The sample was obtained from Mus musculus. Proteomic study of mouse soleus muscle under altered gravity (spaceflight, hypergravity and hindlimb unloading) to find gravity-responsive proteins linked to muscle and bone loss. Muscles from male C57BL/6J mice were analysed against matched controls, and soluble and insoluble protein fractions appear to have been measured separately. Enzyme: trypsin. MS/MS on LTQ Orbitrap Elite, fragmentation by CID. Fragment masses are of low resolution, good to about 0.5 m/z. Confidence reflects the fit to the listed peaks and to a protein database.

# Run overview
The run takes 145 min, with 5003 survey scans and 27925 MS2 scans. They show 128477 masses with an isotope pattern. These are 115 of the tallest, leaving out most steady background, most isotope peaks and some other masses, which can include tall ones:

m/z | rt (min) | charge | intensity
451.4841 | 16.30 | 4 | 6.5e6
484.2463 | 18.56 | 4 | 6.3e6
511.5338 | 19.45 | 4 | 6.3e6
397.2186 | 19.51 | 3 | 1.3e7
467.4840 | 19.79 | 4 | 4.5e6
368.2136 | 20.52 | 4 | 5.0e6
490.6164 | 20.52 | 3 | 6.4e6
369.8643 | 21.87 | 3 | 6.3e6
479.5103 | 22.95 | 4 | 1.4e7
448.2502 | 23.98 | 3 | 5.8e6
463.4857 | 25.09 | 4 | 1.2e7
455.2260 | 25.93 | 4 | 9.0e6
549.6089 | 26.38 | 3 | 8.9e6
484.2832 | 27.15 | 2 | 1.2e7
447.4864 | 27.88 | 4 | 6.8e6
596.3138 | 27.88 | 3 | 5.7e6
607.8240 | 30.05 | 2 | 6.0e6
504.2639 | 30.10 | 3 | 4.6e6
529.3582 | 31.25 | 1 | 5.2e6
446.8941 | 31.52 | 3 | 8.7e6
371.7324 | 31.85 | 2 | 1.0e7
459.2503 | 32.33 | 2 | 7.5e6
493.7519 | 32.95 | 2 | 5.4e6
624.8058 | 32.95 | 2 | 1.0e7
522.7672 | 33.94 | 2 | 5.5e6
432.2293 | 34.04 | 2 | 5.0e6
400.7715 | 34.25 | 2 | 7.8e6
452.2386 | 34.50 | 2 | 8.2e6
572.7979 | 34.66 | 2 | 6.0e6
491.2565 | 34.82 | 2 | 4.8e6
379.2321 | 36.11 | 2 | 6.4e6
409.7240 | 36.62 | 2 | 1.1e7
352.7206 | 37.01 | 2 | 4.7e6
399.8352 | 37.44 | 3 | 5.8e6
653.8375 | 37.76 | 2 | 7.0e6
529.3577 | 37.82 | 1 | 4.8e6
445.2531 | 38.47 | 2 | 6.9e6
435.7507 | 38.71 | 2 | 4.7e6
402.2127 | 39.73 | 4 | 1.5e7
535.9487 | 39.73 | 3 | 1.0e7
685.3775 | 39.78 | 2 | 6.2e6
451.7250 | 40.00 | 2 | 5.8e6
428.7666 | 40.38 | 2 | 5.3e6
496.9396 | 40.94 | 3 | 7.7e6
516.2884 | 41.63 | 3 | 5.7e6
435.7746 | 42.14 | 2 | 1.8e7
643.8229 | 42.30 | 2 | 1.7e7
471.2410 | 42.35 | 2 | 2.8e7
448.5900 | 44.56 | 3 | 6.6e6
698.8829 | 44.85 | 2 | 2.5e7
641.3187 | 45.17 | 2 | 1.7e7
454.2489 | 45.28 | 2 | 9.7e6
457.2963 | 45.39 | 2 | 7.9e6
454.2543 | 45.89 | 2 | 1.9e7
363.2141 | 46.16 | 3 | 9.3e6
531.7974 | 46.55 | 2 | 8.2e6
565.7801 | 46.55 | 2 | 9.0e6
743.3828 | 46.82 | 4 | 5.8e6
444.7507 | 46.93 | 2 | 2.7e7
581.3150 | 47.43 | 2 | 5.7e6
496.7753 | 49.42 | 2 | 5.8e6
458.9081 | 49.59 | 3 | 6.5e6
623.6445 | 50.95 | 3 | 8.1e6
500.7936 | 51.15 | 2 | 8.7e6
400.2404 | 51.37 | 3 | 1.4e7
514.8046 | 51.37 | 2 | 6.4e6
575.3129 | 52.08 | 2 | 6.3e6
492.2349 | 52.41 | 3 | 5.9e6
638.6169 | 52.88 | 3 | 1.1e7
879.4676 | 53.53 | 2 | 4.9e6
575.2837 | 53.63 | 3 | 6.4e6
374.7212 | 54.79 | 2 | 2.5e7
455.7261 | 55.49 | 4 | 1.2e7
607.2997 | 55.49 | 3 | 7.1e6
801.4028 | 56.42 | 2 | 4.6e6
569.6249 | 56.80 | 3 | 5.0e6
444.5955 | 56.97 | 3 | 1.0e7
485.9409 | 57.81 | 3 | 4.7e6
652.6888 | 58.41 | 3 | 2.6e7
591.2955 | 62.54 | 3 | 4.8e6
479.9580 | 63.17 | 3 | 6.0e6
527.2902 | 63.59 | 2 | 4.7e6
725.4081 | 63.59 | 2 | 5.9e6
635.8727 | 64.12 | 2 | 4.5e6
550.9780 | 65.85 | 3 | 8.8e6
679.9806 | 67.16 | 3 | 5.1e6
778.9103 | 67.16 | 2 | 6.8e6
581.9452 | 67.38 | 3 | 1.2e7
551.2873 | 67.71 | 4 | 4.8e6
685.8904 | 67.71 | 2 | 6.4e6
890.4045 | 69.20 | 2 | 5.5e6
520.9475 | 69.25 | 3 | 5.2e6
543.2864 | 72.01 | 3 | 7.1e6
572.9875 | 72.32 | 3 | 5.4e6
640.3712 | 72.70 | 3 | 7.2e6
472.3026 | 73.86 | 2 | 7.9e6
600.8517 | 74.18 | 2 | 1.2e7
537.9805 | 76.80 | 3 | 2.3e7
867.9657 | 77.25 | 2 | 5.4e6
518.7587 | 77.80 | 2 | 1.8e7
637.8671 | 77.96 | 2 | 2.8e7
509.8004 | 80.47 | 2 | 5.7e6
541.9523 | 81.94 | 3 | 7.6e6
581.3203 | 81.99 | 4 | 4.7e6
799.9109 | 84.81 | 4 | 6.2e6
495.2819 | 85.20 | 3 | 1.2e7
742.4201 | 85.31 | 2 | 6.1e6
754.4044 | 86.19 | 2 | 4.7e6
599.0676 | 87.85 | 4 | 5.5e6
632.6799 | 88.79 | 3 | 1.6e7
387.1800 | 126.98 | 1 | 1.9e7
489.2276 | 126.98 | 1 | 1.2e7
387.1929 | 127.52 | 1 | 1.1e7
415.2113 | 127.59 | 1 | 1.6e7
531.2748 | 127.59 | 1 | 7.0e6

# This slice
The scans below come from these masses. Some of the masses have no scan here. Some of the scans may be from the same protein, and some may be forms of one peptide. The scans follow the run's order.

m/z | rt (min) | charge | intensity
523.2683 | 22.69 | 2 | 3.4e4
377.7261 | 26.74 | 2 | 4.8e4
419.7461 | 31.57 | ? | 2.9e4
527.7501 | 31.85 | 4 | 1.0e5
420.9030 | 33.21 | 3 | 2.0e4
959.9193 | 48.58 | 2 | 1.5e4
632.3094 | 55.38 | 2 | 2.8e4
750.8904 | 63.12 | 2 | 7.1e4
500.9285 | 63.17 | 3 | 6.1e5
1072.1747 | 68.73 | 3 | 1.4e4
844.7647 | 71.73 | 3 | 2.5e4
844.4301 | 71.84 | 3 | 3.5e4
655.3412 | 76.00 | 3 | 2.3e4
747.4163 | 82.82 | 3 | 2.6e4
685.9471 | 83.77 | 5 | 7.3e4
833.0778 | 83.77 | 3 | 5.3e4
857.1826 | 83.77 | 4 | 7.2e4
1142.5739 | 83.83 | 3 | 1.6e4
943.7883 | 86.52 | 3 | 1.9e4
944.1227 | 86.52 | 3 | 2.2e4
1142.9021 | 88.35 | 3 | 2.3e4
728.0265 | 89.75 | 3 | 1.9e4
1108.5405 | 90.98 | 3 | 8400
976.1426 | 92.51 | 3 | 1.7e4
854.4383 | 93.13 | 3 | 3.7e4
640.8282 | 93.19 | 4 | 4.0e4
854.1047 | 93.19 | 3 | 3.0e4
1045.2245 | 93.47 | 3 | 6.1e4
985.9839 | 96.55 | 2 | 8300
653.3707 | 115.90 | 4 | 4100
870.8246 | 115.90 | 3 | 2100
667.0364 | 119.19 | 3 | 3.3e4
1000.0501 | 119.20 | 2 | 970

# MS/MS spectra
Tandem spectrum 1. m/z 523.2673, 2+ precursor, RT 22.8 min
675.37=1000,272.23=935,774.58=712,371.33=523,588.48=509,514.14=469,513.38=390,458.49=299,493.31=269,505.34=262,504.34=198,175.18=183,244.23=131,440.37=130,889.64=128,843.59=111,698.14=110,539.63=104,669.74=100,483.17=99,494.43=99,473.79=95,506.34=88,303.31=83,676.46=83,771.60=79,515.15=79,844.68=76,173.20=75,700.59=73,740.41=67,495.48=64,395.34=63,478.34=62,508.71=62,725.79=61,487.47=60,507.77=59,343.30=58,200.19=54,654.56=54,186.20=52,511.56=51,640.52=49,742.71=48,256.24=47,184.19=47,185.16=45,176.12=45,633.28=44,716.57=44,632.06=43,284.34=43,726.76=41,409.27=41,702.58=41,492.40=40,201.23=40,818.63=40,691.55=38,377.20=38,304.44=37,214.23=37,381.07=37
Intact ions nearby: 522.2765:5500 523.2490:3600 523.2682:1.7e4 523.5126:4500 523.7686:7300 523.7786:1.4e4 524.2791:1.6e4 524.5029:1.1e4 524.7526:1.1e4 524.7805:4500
Fragment ions:
175.18 y(1)
303.31 y(2)
588.48 y(5)
675.37 y(6)
774.58 y(7)
889.64 y(8)
272.23 b(2)
371.33 b(3)
458.49 b(4)
440.37 b(4)-H2O
244.23 a(2)
343.30 a(3)
843.59 a(8)
514.14 precursor-H2O++
676.46 y(6) 13C
Candidates:
1. (cam)-VDVSPTSQR, likely, 65%
2. VD(cam)VSPTSQR, unlikely, 10%
Same sequence; the site is what is uncertain.
Protein: Aconitate hydratase, mitochondrial (Aco2, Q99KI0), if the peptide is right

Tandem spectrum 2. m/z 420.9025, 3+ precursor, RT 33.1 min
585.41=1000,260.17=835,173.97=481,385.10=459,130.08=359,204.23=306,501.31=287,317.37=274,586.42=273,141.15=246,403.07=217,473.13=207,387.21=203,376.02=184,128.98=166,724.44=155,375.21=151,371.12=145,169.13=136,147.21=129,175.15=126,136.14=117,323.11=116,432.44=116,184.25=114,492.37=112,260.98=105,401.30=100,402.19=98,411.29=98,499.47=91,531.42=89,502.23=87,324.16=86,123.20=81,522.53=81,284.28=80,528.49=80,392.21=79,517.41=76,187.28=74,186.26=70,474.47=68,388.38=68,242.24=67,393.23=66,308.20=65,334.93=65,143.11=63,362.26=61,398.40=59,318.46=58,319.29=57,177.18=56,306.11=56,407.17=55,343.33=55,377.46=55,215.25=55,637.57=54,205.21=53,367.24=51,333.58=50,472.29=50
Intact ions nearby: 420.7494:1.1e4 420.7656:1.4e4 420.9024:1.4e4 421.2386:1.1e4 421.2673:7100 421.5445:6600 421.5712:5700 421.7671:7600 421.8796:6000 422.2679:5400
Fragment ions: none made
Candidates: no peptide assigned

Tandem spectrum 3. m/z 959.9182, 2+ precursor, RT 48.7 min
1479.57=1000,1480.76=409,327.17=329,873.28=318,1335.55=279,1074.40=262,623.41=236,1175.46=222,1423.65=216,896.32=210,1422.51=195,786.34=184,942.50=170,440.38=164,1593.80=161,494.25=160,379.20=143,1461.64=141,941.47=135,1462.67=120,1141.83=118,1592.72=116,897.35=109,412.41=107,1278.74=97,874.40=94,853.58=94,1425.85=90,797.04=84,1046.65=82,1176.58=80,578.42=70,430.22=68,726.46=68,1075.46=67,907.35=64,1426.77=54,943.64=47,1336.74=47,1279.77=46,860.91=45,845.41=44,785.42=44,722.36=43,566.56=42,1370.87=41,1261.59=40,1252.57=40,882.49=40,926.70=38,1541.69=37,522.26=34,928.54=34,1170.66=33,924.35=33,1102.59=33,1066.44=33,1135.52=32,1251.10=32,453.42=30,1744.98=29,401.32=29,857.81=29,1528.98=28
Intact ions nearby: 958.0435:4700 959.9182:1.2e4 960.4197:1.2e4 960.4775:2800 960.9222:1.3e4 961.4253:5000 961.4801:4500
Fragment ions:
379.20 y(3)
494.25 y(4)
623.41 y(5)
786.34 y(6)
873.28 y(7)
1074.40 y(9)
1175.46 y(10)
1335.55 y(11)
1422.51 y(12)
1479.57 y(13)
1592.72 y(14)
797.04 y(14)++
853.58 y(15)++
327.17 b(3)
440.38 b(4)
845.41 b(8)
1046.65 b(10)
1425.85 b(13)
1461.64 y(13)-H2O
726.46 b(7)-H2O
941.47 b(9)-H2O
942.50 b(9)-NH3
1278.74 b(12)-H2O
412.41 a(4)
874.40 y(7) 13C
943.64 b(9)-NH3 13C
1075.46 y(9) 13C
1176.58 y(10) 13C
1279.77 b(12)-H2O 13C
1336.74 y(11) 13C
1423.65 y(12) 13C
1426.77 b(13) 13C
1462.67 y(13)-H2O 13C
1480.76 y(13) 13C
Candidates:
1. (cam)-VGLIGSC(cam)TNSSYEDM(ox)GR, likely, 65%
Protein: Aconitate hydratase, mitochondrial (Aco2, Q99KI0), if the peptide is right

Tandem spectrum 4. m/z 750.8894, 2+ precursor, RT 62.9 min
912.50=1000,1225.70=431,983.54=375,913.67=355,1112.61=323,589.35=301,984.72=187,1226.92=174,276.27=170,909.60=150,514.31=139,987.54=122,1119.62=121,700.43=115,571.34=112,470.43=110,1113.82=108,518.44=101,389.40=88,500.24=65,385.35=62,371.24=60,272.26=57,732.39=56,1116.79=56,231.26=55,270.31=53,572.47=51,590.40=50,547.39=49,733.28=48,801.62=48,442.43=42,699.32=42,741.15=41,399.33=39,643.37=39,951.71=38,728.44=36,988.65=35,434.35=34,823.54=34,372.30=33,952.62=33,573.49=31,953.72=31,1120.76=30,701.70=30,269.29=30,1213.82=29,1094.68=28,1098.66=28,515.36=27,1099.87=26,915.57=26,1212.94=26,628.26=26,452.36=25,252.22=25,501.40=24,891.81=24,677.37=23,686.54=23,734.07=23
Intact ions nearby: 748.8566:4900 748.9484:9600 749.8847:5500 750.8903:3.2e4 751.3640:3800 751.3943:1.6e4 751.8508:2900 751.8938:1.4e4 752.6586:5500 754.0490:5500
Fragment ions:
272.26 y(2)
385.35 y(3)
514.31 y(4)
700.43 y(6)
912.50 y(8)
983.54 y(9)
1112.61 y(10)
1225.70 y(11)
276.27 b(2)
389.40 b(3)
518.44 b(4)
589.35 b(5)
686.54 b(6)
801.62 b(7)
987.54 b(9)
1094.68 y(10)-H2O
371.24 b(3)-H2O
571.34 b(5)-H2O
1098.66 b(10)-H2O
515.36 y(4) 13C
590.40 b(5) 13C
913.67 y(8) 13C
984.72 y(9) 13C
988.65 b(9) 13C
Candidates:
1. FKLEAPDADELPR, confident, 99%
Protein: Aconitate hydratase, mitochondrial (Aco2, Q99KI0)

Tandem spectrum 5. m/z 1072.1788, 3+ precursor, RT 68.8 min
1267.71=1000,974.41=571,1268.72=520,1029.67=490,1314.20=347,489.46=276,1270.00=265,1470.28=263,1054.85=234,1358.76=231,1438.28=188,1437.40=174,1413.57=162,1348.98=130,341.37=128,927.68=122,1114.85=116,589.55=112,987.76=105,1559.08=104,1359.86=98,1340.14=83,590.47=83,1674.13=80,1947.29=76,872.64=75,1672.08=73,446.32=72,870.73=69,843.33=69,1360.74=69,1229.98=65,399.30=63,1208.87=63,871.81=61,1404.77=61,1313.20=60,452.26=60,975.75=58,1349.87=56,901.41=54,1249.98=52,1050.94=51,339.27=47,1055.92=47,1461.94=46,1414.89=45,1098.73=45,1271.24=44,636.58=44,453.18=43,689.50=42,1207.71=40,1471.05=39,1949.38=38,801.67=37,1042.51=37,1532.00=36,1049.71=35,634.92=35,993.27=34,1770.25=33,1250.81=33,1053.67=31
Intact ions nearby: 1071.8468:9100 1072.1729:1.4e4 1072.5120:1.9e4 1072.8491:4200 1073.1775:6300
Fragment ions:
341.37 y(3)
870.73 y(7)
1267.71 y(11)
993.27 y(17)++
1049.71 y(18)++
1313.20 y(23)++
1348.98 y(24)++
1413.57 y(25)++
589.55 b(5)
801.67 b(7)
872.64 b(8)
987.76 b(9)
1229.98 b(11)
843.33 b(15)++
1947.29 b(17)
974.41 b(17)++
1437.40 b(25)++
1098.73 b(10)-H2O
1268.72 y(11) 13C
Candidates:
1. FKLEAPDADELPRSDFDPGQDTYQHPPK selected as M+1, possible, 55%
2. FKLEAPDADELPRSDFDPGQ(deam)DTYQHPPK, unlikely, 15%
3. FKLEAPDADELPRSDFDPGQDTYQ(deam)HPPK, unlikely, 15%
Protein: Aconitate hydratase, mitochondrial (Aco2, Q99KI0)

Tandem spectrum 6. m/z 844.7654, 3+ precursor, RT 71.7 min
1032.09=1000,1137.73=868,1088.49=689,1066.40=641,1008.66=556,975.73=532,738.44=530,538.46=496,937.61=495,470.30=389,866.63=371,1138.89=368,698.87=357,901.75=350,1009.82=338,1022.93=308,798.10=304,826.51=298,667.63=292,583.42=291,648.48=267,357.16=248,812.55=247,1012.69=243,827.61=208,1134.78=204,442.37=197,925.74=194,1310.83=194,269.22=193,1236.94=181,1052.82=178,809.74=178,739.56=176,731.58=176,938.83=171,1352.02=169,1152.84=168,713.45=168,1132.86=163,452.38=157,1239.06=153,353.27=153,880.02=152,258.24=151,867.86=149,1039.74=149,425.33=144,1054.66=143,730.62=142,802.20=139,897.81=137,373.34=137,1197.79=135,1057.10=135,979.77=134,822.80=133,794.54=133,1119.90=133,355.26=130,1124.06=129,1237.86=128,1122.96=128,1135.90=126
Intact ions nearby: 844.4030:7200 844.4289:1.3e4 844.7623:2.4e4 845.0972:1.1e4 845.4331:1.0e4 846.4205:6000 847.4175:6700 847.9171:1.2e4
Fragment ions:
538.46 y(4)
738.44 y(6)
866.63 y(7)
937.61 y(8)
1008.66 y(9)
1137.73 y(10)
1236.94 y(11)
809.74 y(14)++
975.73 y(17)++
1032.09 y(18)++
1088.49 y(19)++
470.30 b(5)
583.42 b(6)
730.62 b(7)
1052.82 b(10)
698.87 b(13)++
258.24 y(2)-H2O
452.38 b(5)-H2O
442.37 a(5)
667.63 y(5) or y(12)-H2O++
739.56 y(6) 13C
1009.82 y(9) 13C
1138.89 y(10) 13C
1237.86 y(11) 13C
Candidates:
1. GAVEIIFKGHQ(deam)DVEAAQAEYVEK, likely, 75%
2. GAVEIIFKGHQDVEAAQAEYVEK selected as M+1, unlikely, 5%
Deamidation and a 13C precursor both add about 1 Da.
Protein: Propionyl-CoA carboxylase beta chain, mitochondrial (Pccb, Q99MN9), if the peptide is right

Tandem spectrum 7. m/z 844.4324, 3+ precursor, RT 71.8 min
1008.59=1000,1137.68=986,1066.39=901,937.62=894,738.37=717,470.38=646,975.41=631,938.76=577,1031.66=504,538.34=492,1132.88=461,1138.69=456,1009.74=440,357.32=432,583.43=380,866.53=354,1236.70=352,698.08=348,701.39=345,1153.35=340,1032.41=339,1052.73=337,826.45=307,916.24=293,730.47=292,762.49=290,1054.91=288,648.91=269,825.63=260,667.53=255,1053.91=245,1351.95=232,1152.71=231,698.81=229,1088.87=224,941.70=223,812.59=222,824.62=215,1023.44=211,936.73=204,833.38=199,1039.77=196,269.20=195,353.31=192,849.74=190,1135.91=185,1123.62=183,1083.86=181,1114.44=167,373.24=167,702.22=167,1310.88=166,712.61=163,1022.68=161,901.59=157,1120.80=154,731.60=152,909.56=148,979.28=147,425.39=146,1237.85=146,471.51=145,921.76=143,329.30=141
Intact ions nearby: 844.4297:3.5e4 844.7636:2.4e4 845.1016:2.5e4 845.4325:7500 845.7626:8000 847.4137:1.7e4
Fragment ions:
538.34 y(4)
738.37 y(6)
866.53 y(7)
937.62 y(8)
1008.59 y(9)
1137.68 y(10)
1236.70 y(11)
901.59 y(16)++
975.41 y(17)++
1031.66 y(18)++
1152.71 y(20)++
357.32 b(4)
470.38 b(5)
583.43 b(6)
730.47 b(7)
1052.73 b(10)
698.08 b(13)++
762.49 b(14)++
833.38 b(16)++
1022.68 y(18)-H2O++
824.62 b(16)-H2O++
329.30 a(4)
667.53 y(5) or y(12)-H2O++
471.51 b(5) 13C
731.60 b(7) 13C
938.76 y(8) 13C
1009.74 y(9) 13C
1053.91 b(10) 13C
1138.69 y(10) 13C
Candidates:
1. GAVEIIFKGHQDVEAAQAEYVEK, confident, 99%
Protein: Propionyl-CoA carboxylase beta chain, mitochondrial (Pccb, Q99MN9)

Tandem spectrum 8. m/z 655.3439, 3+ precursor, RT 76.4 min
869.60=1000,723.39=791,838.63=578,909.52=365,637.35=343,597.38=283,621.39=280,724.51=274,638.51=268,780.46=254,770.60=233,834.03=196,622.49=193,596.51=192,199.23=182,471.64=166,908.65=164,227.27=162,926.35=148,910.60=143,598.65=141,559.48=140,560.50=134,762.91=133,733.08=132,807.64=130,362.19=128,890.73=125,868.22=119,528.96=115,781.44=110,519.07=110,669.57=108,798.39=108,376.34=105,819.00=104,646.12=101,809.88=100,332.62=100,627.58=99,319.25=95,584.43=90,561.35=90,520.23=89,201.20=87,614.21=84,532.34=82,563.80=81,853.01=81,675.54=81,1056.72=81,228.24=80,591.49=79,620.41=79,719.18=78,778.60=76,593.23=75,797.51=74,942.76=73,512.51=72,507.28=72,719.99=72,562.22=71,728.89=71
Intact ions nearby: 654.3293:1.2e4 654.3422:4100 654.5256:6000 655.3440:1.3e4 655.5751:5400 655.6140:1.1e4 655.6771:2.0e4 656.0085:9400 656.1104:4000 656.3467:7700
Fragment ions:
723.39 y(6)
838.63 y(7)
797.51 y(14)++
597.38 b(5)
807.64 b(7)
908.65 b(8)
621.39 b(11)++
909.52 y(8) or b(16)++
724.51 y(6) 13C
Candidates:
1. K(cam)QGLLPLTFADPSDYNK, possible, 40%
2. (cam)-KQGLLPLTFADPSDYNK, unlikely, 20%
Same sequence; the site is what is uncertain.
Protein: Aconitate hydratase, mitochondrial (Aco2, Q99KI0), if the peptide is right

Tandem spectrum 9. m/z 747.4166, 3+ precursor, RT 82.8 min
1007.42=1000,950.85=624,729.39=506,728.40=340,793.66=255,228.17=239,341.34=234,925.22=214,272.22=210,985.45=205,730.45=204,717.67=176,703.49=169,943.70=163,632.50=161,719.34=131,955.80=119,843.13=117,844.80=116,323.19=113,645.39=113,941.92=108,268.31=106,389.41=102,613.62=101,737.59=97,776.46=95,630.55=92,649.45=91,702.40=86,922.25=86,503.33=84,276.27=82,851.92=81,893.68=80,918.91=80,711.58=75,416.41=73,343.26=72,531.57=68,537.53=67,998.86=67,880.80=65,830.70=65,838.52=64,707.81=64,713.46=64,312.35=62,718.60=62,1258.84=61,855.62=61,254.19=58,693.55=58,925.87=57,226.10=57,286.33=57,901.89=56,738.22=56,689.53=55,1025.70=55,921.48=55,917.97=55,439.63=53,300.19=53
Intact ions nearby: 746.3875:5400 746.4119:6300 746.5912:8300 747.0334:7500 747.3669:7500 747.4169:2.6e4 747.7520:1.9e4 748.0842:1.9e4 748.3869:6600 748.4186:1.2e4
Fragment ions:
272.22 y(2)
943.70 y(7)
793.66 y(12)++
843.13 y(13)++
893.68 y(14)++
922.25 y(15)++
950.85 y(16)++
1007.42 y(17)++
228.17 b(2)
341.34 b(3)
649.45 b(12)++
985.45 b(17)++
254.19 y(2)-H2O
323.19 b(3)-H2O
Candidates:
1. NILGGTVFREPIIC(cam)K(carb)NIPR, likely, 80%
Protein: Isocitrate dehydrogenase [NADP], mitochondrial (Idh2, P54071), if the peptide is right

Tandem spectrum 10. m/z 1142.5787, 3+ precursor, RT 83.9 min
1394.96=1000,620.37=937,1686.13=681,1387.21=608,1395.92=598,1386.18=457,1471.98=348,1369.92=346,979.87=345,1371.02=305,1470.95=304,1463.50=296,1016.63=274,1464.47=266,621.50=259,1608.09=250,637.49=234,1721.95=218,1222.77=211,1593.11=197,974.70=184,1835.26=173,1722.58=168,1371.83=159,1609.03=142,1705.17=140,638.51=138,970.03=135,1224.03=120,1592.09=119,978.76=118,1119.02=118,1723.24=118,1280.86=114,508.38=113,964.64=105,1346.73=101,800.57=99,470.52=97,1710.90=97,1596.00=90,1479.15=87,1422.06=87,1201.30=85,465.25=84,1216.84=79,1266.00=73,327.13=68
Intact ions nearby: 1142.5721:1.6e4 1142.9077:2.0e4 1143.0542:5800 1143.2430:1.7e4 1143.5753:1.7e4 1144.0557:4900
Fragment ions:
508.38 y(3)
637.49 y(4)
979.87 y(7)
1222.77 y(9)
1369.92 y(10)
1470.95 y(11)
1608.09 y(12)
1721.95 y(13)
1835.26 y(14)
974.70 y(15)++
1394.96 y(23)++
1463.50 y(24)++
1479.15 b(13)
1592.09 b(14)
1705.17 b(15)
978.76 b(17)++
1201.30 y(19)-H2O++
1266.00 b(22)-H2O++
1371.02 y(10) 13C
1471.98 y(11) 13C
1609.03 y(12) 13C
Candidates:
1. C(cam)VIKHPNGTQETILLNHTFNETQIEWFR, probable, 90%
Protein: Aconitate hydratase, mitochondrial (Aco2, Q99KI0)

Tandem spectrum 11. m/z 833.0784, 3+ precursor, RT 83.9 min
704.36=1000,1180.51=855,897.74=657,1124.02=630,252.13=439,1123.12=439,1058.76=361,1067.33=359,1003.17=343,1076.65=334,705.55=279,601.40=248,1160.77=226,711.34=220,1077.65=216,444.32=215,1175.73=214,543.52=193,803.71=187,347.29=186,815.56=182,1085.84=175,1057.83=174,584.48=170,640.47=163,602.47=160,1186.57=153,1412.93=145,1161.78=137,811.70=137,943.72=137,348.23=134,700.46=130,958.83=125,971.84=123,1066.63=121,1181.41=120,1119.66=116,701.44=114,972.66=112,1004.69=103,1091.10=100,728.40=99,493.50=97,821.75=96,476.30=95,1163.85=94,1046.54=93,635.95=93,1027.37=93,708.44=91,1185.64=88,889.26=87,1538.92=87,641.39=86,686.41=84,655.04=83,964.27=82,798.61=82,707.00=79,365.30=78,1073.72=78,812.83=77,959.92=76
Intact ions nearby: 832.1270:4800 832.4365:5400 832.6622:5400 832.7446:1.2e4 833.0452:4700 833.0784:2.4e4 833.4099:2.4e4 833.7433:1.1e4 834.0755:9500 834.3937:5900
Fragment ions:
601.40 y(5)
700.46 y(6)
958.83 y(8)
1073.72 y(9)
1160.77 y(10)
711.34 y(12)++
1066.63 y(18)++
1123.12 y(19)++
1180.51 y(20)++
252.13 b(2)
365.30 b(3)
493.50 b(4)
640.47 b(5)
1076.65 b(9)
1538.92 b(13)
1175.73 b(20)++
584.48 y(5)-NH3
811.70 y(7)-H2O
1057.83 y(18)-H2O++
347.29 b(3)-H2O
476.30 b(4)-NH3
641.39 b(5) 13C
812.83 y(7)-H2O 13C
959.92 y(8) 13C
1077.65 b(9) 13C
1161.78 y(10) 13C
Candidates:
1. HNIQFSSFDIFSDEEVRQGLK selected as M+1, possible, 60%
2. HNIQ(deam)FSSFDIFSDEEVRQGLK, unlikely, 15%
3. HNIQFSSFDIFSDEEVRQ(deam)GLK, unlikely, 5%
Protein: Glutaredoxin-3 (Glrx3, Q9CQM9)

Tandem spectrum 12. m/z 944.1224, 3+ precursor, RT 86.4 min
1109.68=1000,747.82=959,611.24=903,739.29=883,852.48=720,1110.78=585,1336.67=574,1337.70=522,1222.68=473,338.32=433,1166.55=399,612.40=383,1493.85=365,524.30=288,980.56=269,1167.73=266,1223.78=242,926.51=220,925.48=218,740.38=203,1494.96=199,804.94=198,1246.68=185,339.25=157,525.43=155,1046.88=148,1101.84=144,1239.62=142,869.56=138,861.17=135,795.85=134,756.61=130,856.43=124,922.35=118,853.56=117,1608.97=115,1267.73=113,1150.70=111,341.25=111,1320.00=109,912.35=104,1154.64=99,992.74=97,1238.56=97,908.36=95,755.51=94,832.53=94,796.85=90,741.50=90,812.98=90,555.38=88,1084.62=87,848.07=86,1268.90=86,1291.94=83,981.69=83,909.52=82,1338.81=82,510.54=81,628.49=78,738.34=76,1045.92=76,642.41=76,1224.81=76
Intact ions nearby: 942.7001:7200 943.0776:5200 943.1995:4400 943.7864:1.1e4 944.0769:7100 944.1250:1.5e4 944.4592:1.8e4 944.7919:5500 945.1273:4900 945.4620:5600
Fragment ions:
338.32 y(2)
524.30 y(3)
611.24 y(4)
739.29 y(5)
852.48 y(6)
980.56 y(7)
1166.55 y(9)
1267.73 y(10)
1493.85 y(12)
747.82 y(12)++
1222.68 b(11)
1336.67 b(12)
832.53 b(15)++
925.48 b(17)++
1045.92 b(19)++
1246.68 b(22)++
738.34 y(12)-H2O++
555.38 b(10)++ or y(8)++
861.17 y(14)++ or b(16)++
1109.68 y(8) or b(10)
612.40 y(4) 13C
740.38 y(5) 13C
853.56 y(6) 13C
981.69 y(7) 13C
1167.73 y(9) 13C
1223.78 b(11) 13C
1268.90 y(10) 13C
1337.70 b(12) 13C
1494.96 y(12) 13C
Candidates:
1. GAFNFDKETVINPETGEQIQSWYR selected as M+1, likely, 80%
2. GAFNFDKETVIN(deam)PETGEQIQSWYR, unlikely, 5%
Deamidation and a 13C precursor both add about 1 Da.
Protein: Dipeptidyl peptidase 3 (Dpp3, Q99KK7)

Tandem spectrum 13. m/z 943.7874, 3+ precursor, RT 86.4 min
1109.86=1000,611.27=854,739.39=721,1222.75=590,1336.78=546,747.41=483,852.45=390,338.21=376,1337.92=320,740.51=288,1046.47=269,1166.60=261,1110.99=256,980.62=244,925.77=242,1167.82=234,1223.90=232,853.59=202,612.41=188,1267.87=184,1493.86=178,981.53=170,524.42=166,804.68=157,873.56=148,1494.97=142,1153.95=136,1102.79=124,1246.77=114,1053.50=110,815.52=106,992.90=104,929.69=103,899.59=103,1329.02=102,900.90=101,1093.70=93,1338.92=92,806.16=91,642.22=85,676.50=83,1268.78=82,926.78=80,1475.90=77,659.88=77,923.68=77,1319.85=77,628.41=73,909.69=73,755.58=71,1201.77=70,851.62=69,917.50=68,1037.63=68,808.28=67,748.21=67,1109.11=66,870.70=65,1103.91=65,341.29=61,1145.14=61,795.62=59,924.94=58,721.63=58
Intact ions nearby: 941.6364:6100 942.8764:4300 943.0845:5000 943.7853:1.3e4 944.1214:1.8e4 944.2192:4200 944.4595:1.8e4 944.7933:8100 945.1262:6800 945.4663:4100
Fragment ions:
338.21 y(2)
524.42 y(3)
611.27 y(4)
739.39 y(5)
980.62 y(7)
1166.60 y(9)
1267.87 y(10)
1493.86 y(12)
747.41 y(12)++
804.68 y(13)++
909.69 b(8)
1222.75 b(11)
1336.78 b(12)
925.77 b(17)++
1046.47 b(19)++
1153.95 b(21)++
1246.77 b(22)++
1475.90 y(12)-H2O
795.62 y(13)-H2O++
659.88 b(12)-H2O++
852.45 y(6) or y(21)+++
612.41 y(4) 13C
740.51 y(5) 13C
981.53 y(7) 13C
1223.90 b(11) 13C
1268.78 y(10) 13C
1337.92 b(12) 13C
1494.97 y(12) 13C
Candidates:
1. GAFNFDKETVINPETGEQIQSWYR, confident, 99%
Protein: Dipeptidyl peptidase 3 (Dpp3, Q99KK7)

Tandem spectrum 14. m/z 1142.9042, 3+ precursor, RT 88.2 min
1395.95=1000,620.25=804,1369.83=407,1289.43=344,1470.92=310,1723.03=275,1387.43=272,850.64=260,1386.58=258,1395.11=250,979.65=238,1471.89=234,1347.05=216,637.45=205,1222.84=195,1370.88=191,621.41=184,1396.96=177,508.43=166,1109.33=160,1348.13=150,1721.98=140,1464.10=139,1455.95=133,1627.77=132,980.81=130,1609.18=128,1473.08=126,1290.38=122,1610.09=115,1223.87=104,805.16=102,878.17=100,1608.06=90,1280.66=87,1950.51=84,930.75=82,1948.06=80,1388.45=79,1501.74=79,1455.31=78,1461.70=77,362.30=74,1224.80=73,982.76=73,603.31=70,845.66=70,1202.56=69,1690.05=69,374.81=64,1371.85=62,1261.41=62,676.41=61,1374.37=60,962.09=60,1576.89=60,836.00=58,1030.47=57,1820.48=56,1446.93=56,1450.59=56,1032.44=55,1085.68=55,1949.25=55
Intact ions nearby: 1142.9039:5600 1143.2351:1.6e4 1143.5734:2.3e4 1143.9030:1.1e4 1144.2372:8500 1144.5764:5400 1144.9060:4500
Compared with scan 10, this peptide measures about 0.98 Da heavier. Shared peaks include that scan's y(3), y(4), y(7), y(9), y(10), y(11), y(12) and y(13).
Fragment ions:
508.43 y(3)
637.45 y(4)
979.65 y(7)
1222.84 y(9)
1369.83 y(10)
1470.92 y(11)
1608.06 y(12)
1721.98 y(13)
1948.06 y(15)
1289.43 y(21)++
1347.05 y(22)++
930.75 y(23)+++
1464.10 y(24)++
850.64 b(7)
1395.95 b(24)++
980.81 y(7) 13C
1223.87 y(9) 13C
1370.88 y(10) 13C
1471.89 y(11) 13C
1949.25 y(15) 13C
Candidates:
1. C(cam)VIKHPN(deam)GTQETILLNHTFNETQIEWFR, likely, 75%
2. C(cam)VIKHPNGTQ(deam)ETILLNHTFNETQIEWFR, unlikely, 10%
3. C(cam)VIKHPNGTQETILLN(deam)HTFNETQIEWFR, unlikely, 5%
4. C(cam)VIKHPNGTQETILLNHTFN(deam)ETQIEWFR, unlikely, 5%
Same sequence; the site is what is uncertain.
Protein: Aconitate hydratase, mitochondrial (Aco2, Q99KI0)

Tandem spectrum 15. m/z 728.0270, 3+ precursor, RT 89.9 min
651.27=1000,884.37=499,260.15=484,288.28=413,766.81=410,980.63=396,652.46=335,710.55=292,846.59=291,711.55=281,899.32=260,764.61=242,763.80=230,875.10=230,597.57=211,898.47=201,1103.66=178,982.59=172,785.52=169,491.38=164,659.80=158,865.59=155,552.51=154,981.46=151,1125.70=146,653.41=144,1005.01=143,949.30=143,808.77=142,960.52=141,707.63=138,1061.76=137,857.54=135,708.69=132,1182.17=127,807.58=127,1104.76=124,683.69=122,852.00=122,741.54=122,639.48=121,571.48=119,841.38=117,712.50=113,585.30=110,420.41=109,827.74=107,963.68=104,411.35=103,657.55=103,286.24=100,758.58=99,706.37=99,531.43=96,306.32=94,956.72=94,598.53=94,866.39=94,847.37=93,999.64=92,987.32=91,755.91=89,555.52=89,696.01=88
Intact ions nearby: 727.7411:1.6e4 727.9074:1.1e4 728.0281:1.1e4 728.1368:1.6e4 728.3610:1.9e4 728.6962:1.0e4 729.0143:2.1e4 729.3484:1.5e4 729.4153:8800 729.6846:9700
Fragment ions:
306.32 y(2)
420.41 y(3)
491.38 y(4)
651.27 y(5)
764.61 y(6)
865.59 y(7)
980.63 y(8)
1103.66 b(9)
552.51 b(9)++
659.80 b(11)++
766.81 b(13)++
846.59 b(14)++
288.28 y(2)-H2O
652.46 y(5) 13C
981.46 y(8) 13C
1104.76 b(9) 13C
Candidates:
1. VKEYQVENIVDTLC(cam)ANMR, confident, 99%
Protein: Cullin-associated NEDD8-dissociated protein 2 (Cand2, Q6ZQ73)

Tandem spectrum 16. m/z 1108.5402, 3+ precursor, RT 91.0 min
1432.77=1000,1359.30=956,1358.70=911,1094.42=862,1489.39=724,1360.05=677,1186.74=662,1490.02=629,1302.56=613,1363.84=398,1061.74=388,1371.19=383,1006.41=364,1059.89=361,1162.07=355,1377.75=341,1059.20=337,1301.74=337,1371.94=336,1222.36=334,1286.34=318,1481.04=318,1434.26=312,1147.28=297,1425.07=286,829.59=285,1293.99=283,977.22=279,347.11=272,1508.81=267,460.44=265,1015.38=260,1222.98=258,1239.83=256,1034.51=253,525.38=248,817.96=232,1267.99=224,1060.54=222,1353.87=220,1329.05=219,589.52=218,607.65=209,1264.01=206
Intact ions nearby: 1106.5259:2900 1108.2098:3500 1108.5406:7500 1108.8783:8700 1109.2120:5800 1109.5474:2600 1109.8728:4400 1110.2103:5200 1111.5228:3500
Fragment ions:
1015.38 y(19)++
1059.20 y(20)++
1094.42 y(21)++
1186.74 y(23)++
1222.36 y(24)++
1302.56 y(25)++
1359.30 y(26)++
1432.77 y(27)++
1489.39 y(28)++
347.11 b(3)
460.44 b(4)
Candidates:
1. SC(cam)VLFNC(cam)AALASQIAAEQNLDN(deam)DEGLKTAAK, unlikely, 25%
2. SC(cam)VLFNC(cam)AALASQIAAEQN(deam)LDNDEGLKTAAK, unlikely, 20%
3. SC(cam)VLFNC(cam)AALASQ(deam)IAAEQNLDNDEGLKTAAK, unlikely, 20%
4. SC(cam)VLFNC(cam)AALASQIAAEQ(deam)NLDNDEGLKTAAK, unlikely, 15%
Same sequence; the site is what is uncertain.
Protein: Programmed cell death 6-interacting protein (Pdcd6ip, Q9WU78)

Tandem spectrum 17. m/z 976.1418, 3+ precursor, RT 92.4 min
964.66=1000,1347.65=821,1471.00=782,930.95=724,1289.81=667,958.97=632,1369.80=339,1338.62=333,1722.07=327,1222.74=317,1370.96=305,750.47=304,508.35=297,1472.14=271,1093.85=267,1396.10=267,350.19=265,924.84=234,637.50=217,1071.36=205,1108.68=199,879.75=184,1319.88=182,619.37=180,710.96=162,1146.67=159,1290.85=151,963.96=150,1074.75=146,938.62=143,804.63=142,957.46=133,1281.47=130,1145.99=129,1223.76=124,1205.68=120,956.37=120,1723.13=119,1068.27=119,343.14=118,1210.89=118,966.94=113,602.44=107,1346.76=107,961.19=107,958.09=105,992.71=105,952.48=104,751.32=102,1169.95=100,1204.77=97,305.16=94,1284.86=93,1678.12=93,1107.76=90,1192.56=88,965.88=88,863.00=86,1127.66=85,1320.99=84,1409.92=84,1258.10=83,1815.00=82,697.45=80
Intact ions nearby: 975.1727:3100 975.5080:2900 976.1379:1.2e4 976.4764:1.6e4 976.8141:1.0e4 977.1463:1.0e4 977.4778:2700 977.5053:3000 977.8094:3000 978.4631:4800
Fragment ions:
637.50 y(4)
750.47 y(5)
1108.68 y(8)
1222.74 y(9)
1369.80 y(10)
1471.00 y(11)
804.63 y(12)++
1722.07 y(13)
1346.76 y(22)++
930.95 y(23)+++
350.19 b(3)
1319.88 b(12)
1145.99 b(20)++
1204.77 y(9)-H2O
1074.75 b(10)-H2O
508.35 y(3) or b(5)
619.37 b(6)-NH3 or y(4)-H2O
1205.68 b(11) or y(9)-NH3
751.32 y(5) 13C
1223.76 y(9) 13C
1320.99 b(12) 13C
1370.96 y(10) 13C
1472.14 y(11) 13C
1723.13 y(13) 13C
Candidates:
1. HPN(deam)GTQETILLNHTFNETQIEWFR, unlikely, 35%
2. HPNGTQETILLN(deam)HTFNETQIEWFR, unlikely, 35%
3. HPNGTQ(deam)ETILLNHTFNETQIEWFR, unlikely, 10%
Same sequence; the site is what is uncertain.
Protein: Aconitate hydratase, mitochondrial (Aco2, Q99KI0), if the peptide is right

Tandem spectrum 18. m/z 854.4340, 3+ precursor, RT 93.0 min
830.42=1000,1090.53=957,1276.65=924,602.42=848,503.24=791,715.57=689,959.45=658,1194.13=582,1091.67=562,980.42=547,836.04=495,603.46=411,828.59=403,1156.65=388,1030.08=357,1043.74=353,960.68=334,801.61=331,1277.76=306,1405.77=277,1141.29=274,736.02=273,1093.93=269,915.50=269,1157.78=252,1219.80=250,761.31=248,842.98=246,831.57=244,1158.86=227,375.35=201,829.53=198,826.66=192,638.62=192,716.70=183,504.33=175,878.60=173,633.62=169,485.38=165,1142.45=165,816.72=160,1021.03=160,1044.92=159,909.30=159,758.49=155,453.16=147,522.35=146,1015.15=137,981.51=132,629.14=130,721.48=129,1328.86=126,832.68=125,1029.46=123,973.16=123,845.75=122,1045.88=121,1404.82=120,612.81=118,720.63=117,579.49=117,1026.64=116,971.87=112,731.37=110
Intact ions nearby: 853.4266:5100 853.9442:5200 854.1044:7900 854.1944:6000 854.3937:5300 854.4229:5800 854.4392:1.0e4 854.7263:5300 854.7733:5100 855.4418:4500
Fragment ions:
375.35 y(3)
503.24 y(4)
602.42 y(5)
830.42 y(7)
959.45 y(8)
1090.53 y(9)
1219.80 y(10)
1276.65 y(11)
1405.77 y(12)
828.59 b(7)
1043.74 b(9)
522.35 b(9)++
1156.65 b(10)
980.42 b(17)++
1030.08 b(18)++
1194.13 b(21)++
1026.64 b(9)-NH3
1021.03 b(18)-H2O++
715.57 y(6) or b(6)
504.33 y(4) 13C
603.46 y(5) 13C
829.53 b(7) 13C
831.57 y(7) 13C
1044.92 b(9) 13C
1091.67 y(9) 13C
1157.78 b(10) 13C
1277.76 y(11) 13C
Candidates:
1. KKLETDISQIQ(deam)GEMEDIVQEAR, likely, 70%
2. KKLETDISQ(deam)IQGEMEDIVQEAR, unlikely, 20%
Same sequence; the site is what is uncertain.
Protein: Myosin-2 (Myh2, G3UW82) (or a close relative)

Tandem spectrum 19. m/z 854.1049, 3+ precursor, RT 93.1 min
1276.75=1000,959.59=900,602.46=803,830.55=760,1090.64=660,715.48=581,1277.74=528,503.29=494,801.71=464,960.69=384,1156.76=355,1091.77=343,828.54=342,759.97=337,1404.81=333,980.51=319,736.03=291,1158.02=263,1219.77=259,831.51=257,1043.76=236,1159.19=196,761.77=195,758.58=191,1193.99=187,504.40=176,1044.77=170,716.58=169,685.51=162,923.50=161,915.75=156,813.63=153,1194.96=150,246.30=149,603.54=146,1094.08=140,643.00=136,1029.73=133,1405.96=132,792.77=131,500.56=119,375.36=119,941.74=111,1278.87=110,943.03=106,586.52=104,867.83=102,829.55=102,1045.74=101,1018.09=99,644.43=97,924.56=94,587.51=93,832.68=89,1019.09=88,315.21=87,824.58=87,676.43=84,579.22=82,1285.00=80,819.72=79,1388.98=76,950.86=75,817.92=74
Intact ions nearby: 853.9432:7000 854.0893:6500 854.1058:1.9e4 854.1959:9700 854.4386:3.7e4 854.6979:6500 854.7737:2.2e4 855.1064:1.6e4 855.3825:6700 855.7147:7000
Fragment ions:
246.30 y(2)
375.36 y(3)
503.29 y(4)
602.46 y(5)
830.55 y(7)
959.59 y(8)
1090.64 y(9)
1219.77 y(10)
1276.75 y(11)
1404.81 y(12)
828.54 b(7)
915.75 b(8)
1043.76 b(9)
1156.76 b(10)
579.22 b(10)++
643.00 b(11)++
736.03 b(13)++
801.71 b(14)++
1029.73 b(18)++
1193.99 b(21)++
792.77 b(14)-H2O++
715.48 y(6) or b(6)
923.50 y(16)++ or b(16)++
504.40 y(4) 13C
603.54 y(5) 13C
829.55 b(7) 13C
831.51 y(7) 13C
960.69 y(8) 13C
1044.77 b(9) 13C
1091.77 y(9) 13C
1277.74 y(11) 13C
1405.96 y(12) 13C
Candidates:
1. KKLETDISQIQGEMEDIVQEAR, confident, 99%
Protein: Myosin-2 (Myh2, G3UW82) (or a close relative)

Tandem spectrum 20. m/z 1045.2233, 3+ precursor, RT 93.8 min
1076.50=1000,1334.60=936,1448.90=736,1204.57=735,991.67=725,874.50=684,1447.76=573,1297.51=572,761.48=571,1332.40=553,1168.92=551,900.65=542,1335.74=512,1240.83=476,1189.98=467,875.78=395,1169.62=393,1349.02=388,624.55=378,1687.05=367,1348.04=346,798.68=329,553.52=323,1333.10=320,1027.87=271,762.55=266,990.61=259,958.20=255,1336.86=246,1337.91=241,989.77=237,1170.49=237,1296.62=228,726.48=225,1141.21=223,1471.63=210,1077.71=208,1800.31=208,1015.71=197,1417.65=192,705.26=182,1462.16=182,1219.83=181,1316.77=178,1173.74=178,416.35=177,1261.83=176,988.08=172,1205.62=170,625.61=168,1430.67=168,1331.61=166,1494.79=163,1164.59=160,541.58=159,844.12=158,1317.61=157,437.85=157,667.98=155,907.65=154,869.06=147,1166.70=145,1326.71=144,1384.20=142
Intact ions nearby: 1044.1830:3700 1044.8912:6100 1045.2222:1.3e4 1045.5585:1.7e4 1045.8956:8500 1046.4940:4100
Fragment ions:
875.78 y(7)
990.61 y(8)
1261.83 y(11)
1349.02 y(12)
1462.16 y(13)
1687.05 y(16)
844.12 y(16)++
1800.31 y(17)
900.65 y(17)++
958.20 y(18)++
1015.71 y(19)++
1204.57 y(23)++
1297.51 y(25)++
1333.10 y(26)++
541.58 b(6)
726.48 b(8)
991.67 b(11)
1219.83 b(13)
1334.60 b(14)
667.98 b(14)++
1447.76 b(15)
1173.74 y(10)-NH3
1316.77 b(14)-H2O
1317.61 b(14)-H2O 13C
1335.74 b(14) 13C
Candidates:
1. VADALANAAGHLDDLPGALSALSDLHAHKLR(cit), possible, 55%
Protein: a variant or close relative of Hemoglobin subunit alpha (Hba, P01942), if the peptide is right

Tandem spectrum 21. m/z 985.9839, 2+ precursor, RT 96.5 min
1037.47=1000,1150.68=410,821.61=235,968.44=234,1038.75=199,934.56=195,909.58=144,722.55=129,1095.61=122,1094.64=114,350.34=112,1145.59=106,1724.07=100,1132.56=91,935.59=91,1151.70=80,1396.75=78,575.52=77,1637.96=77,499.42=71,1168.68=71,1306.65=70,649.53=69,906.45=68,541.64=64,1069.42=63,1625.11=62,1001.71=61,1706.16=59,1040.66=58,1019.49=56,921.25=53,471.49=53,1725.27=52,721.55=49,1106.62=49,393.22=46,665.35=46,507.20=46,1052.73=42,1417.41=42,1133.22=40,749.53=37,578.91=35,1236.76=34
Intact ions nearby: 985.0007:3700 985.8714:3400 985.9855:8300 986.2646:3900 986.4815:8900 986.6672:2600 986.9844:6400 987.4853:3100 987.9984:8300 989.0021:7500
Fragment ions:
665.35 y(6)
909.58 y(8)
1037.47 y(10)
1150.68 y(11)
1396.75 y(13)
1625.11 y(15)
575.52 b(5)
722.55 b(6)
821.61 b(7)
934.56 b(8)
1306.65 b(12)
1724.07 b(16)
1019.49 y(10)-H2O
1132.56 y(11)-H2O
935.59 b(8) 13C
1151.70 y(11) 13C
Candidates:
1. (cam)-AAFDIFVLGAEDGC(cam)ISTK, possible, 40%
Protein: Troponin C, slow skeletal and cardiac muscles (Tnnc1, P19123), if the peptide is right

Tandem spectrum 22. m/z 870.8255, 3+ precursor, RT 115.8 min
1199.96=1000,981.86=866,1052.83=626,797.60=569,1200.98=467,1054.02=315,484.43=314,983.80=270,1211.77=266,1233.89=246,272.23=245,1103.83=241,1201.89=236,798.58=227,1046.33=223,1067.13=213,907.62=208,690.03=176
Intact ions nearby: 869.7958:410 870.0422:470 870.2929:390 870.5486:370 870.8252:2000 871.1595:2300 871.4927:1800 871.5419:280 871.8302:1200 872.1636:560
Fragment ions:
797.60 y(6)
981.86 y(8)
1052.83 y(9)
1199.96 y(10)
484.43 b(5)
1211.77 b(11)
907.62 b(17)++
1046.33 b(19)++
798.58 y(6) 13C
1054.02 y(9) 13C
1200.98 y(10) 13C
Candidates:
1. IAEAVKKLDQDTVFALANYILFK, probable, 90%
Protein: Alpha-1-antitrypsin 1-1 (Serpina1a, P07758)

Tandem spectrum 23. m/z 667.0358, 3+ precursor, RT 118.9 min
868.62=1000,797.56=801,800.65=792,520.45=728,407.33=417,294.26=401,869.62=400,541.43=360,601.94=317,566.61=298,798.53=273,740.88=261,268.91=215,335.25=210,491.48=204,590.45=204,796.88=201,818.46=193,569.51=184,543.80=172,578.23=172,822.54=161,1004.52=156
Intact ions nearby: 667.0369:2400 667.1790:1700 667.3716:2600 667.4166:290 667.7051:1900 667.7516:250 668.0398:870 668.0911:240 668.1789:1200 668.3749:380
Fragment ions:
294.26 y(2)
407.33 y(3)
520.45 y(4)
797.56 y(6)
868.62 y(7)
491.48 y(8)++
800.65 b(7)
566.61 b(10)++
601.94 b(11)++
796.88 b(14)++
798.53 y(6) 13C
869.62 y(7) 13C
Candidates:
1. KLDQDTVFALANYILFK, probable, 90%
Protein: Alpha-1-antitrypsin 1-1 (Serpina1a, P07758) (or a close relative)

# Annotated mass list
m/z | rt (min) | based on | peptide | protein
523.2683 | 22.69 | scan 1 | (cam)-VDVSPTSQR (uncertain) | Aco2, if the peptide is right
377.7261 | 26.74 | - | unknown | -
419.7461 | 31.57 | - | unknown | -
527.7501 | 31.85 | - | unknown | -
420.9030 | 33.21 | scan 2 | unknown | -
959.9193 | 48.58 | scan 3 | (cam)-VGLIGSC(cam)TNSSYEDM(ox)GR (uncertain) | Aco2, if the peptide is right
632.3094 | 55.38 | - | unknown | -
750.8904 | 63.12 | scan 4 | FKLEAPDADELPR | Aco2
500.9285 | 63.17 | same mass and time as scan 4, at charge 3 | FKLEAPDADELPR | Aco2
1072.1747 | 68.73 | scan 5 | FKLEAPDADELPRSDFDPGQDTYQHPPK selected as M+1 (modification uncertain) | Aco2
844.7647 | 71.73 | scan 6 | GAVEIIFKGHQ(deam)DVEAAQAEYVEK (uncertain) | Pccb, if the peptide is right
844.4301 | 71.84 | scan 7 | GAVEIIFKGHQDVEAAQAEYVEK | Pccb
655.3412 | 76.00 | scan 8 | K(cam)QGLLPLTFADPSDYNK (only a guess) | Aco2, if the peptide is right
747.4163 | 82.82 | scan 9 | NILGGTVFREPIIC(cam)K(carb)NIPR (uncertain) | Idh2, if the peptide is right
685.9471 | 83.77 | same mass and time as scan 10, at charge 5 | C(cam)VIKHPNGTQETILLNHTFNETQIEWFR | Aco2
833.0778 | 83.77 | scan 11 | HNIQFSSFDIFSDEEVRQGLK selected as M+1 (modification uncertain) | Glrx3
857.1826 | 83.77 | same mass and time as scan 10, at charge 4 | C(cam)VIKHPNGTQETILLNHTFNETQIEWFR | Aco2
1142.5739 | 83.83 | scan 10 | C(cam)VIKHPNGTQETILLNHTFNETQIEWFR | Aco2
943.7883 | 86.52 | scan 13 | GAFNFDKETVINPETGEQIQSWYR | Dpp3
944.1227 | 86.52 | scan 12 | GAFNFDKETVINPETGEQIQSWYR selected as M+1 (uncertain) | Dpp3
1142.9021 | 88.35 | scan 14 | C(cam)VIKHPN(deam)GTQETILLNHTFNETQIEWFR (site uncertain) | Aco2
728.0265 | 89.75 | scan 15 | VKEYQVENIVDTLC(cam)ANMR | Cand2
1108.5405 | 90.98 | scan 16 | SC(cam)VLFNC(cam)AALASQIAAEQNLDN(deam)DEGLKTAAK (site uncertain) | Pdcd6ip
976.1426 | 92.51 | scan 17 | HPN(deam)GTQETILLNHTFNETQIEWFR (only a guess) | Aco2, if the peptide is right
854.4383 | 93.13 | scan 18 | KKLETDISQIQ(deam)GEMEDIVQEAR (site uncertain) | Myh2 (or a close relative)
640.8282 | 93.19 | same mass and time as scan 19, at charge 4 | KKLETDISQIQGEMEDIVQEAR | Myh2 (or a close relative)
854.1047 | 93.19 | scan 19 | KKLETDISQIQGEMEDIVQEAR | Myh2 (or a close relative)
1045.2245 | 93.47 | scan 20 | VADALANAAGHLDDLPGALSALSDLHAHKLR(cit) (uncertain) | a variant or close relative of Hba, if the peptide is right
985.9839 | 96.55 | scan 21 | (cam)-AAFDIFVLGAEDGC(cam)ISTK (only a guess) | Tnnc1, if the peptide is right
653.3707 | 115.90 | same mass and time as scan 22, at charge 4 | IAEAVKKLDQDTVFALANYILFK | Serpina1a
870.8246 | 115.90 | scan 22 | IAEAVKKLDQDTVFALANYILFK | Serpina1a
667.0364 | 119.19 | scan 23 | KLDQDTVFALANYILFK | Serpina1a (or a close relative)
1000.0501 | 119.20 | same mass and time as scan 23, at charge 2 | KLDQDTVFALANYILFK | Serpina1a (or a close relative)

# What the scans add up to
- Scans 4, 5, 10 and 14: 3 peptides of Aconitate hydratase, mitochondrial (Aco2, Q99KI0). These scans cover residues 522-549 and 740-767 of its 780 residues. Scans 1, 3, 8 and 17 may belong here too.
- Scans 22 and 23: 2 peptides of Alpha-1-antitrypsin 1-1 (Serpina1a, P07758). These scans cover residues 187-209 of its 413 residues. 1 of the peptides could also come from a close relative.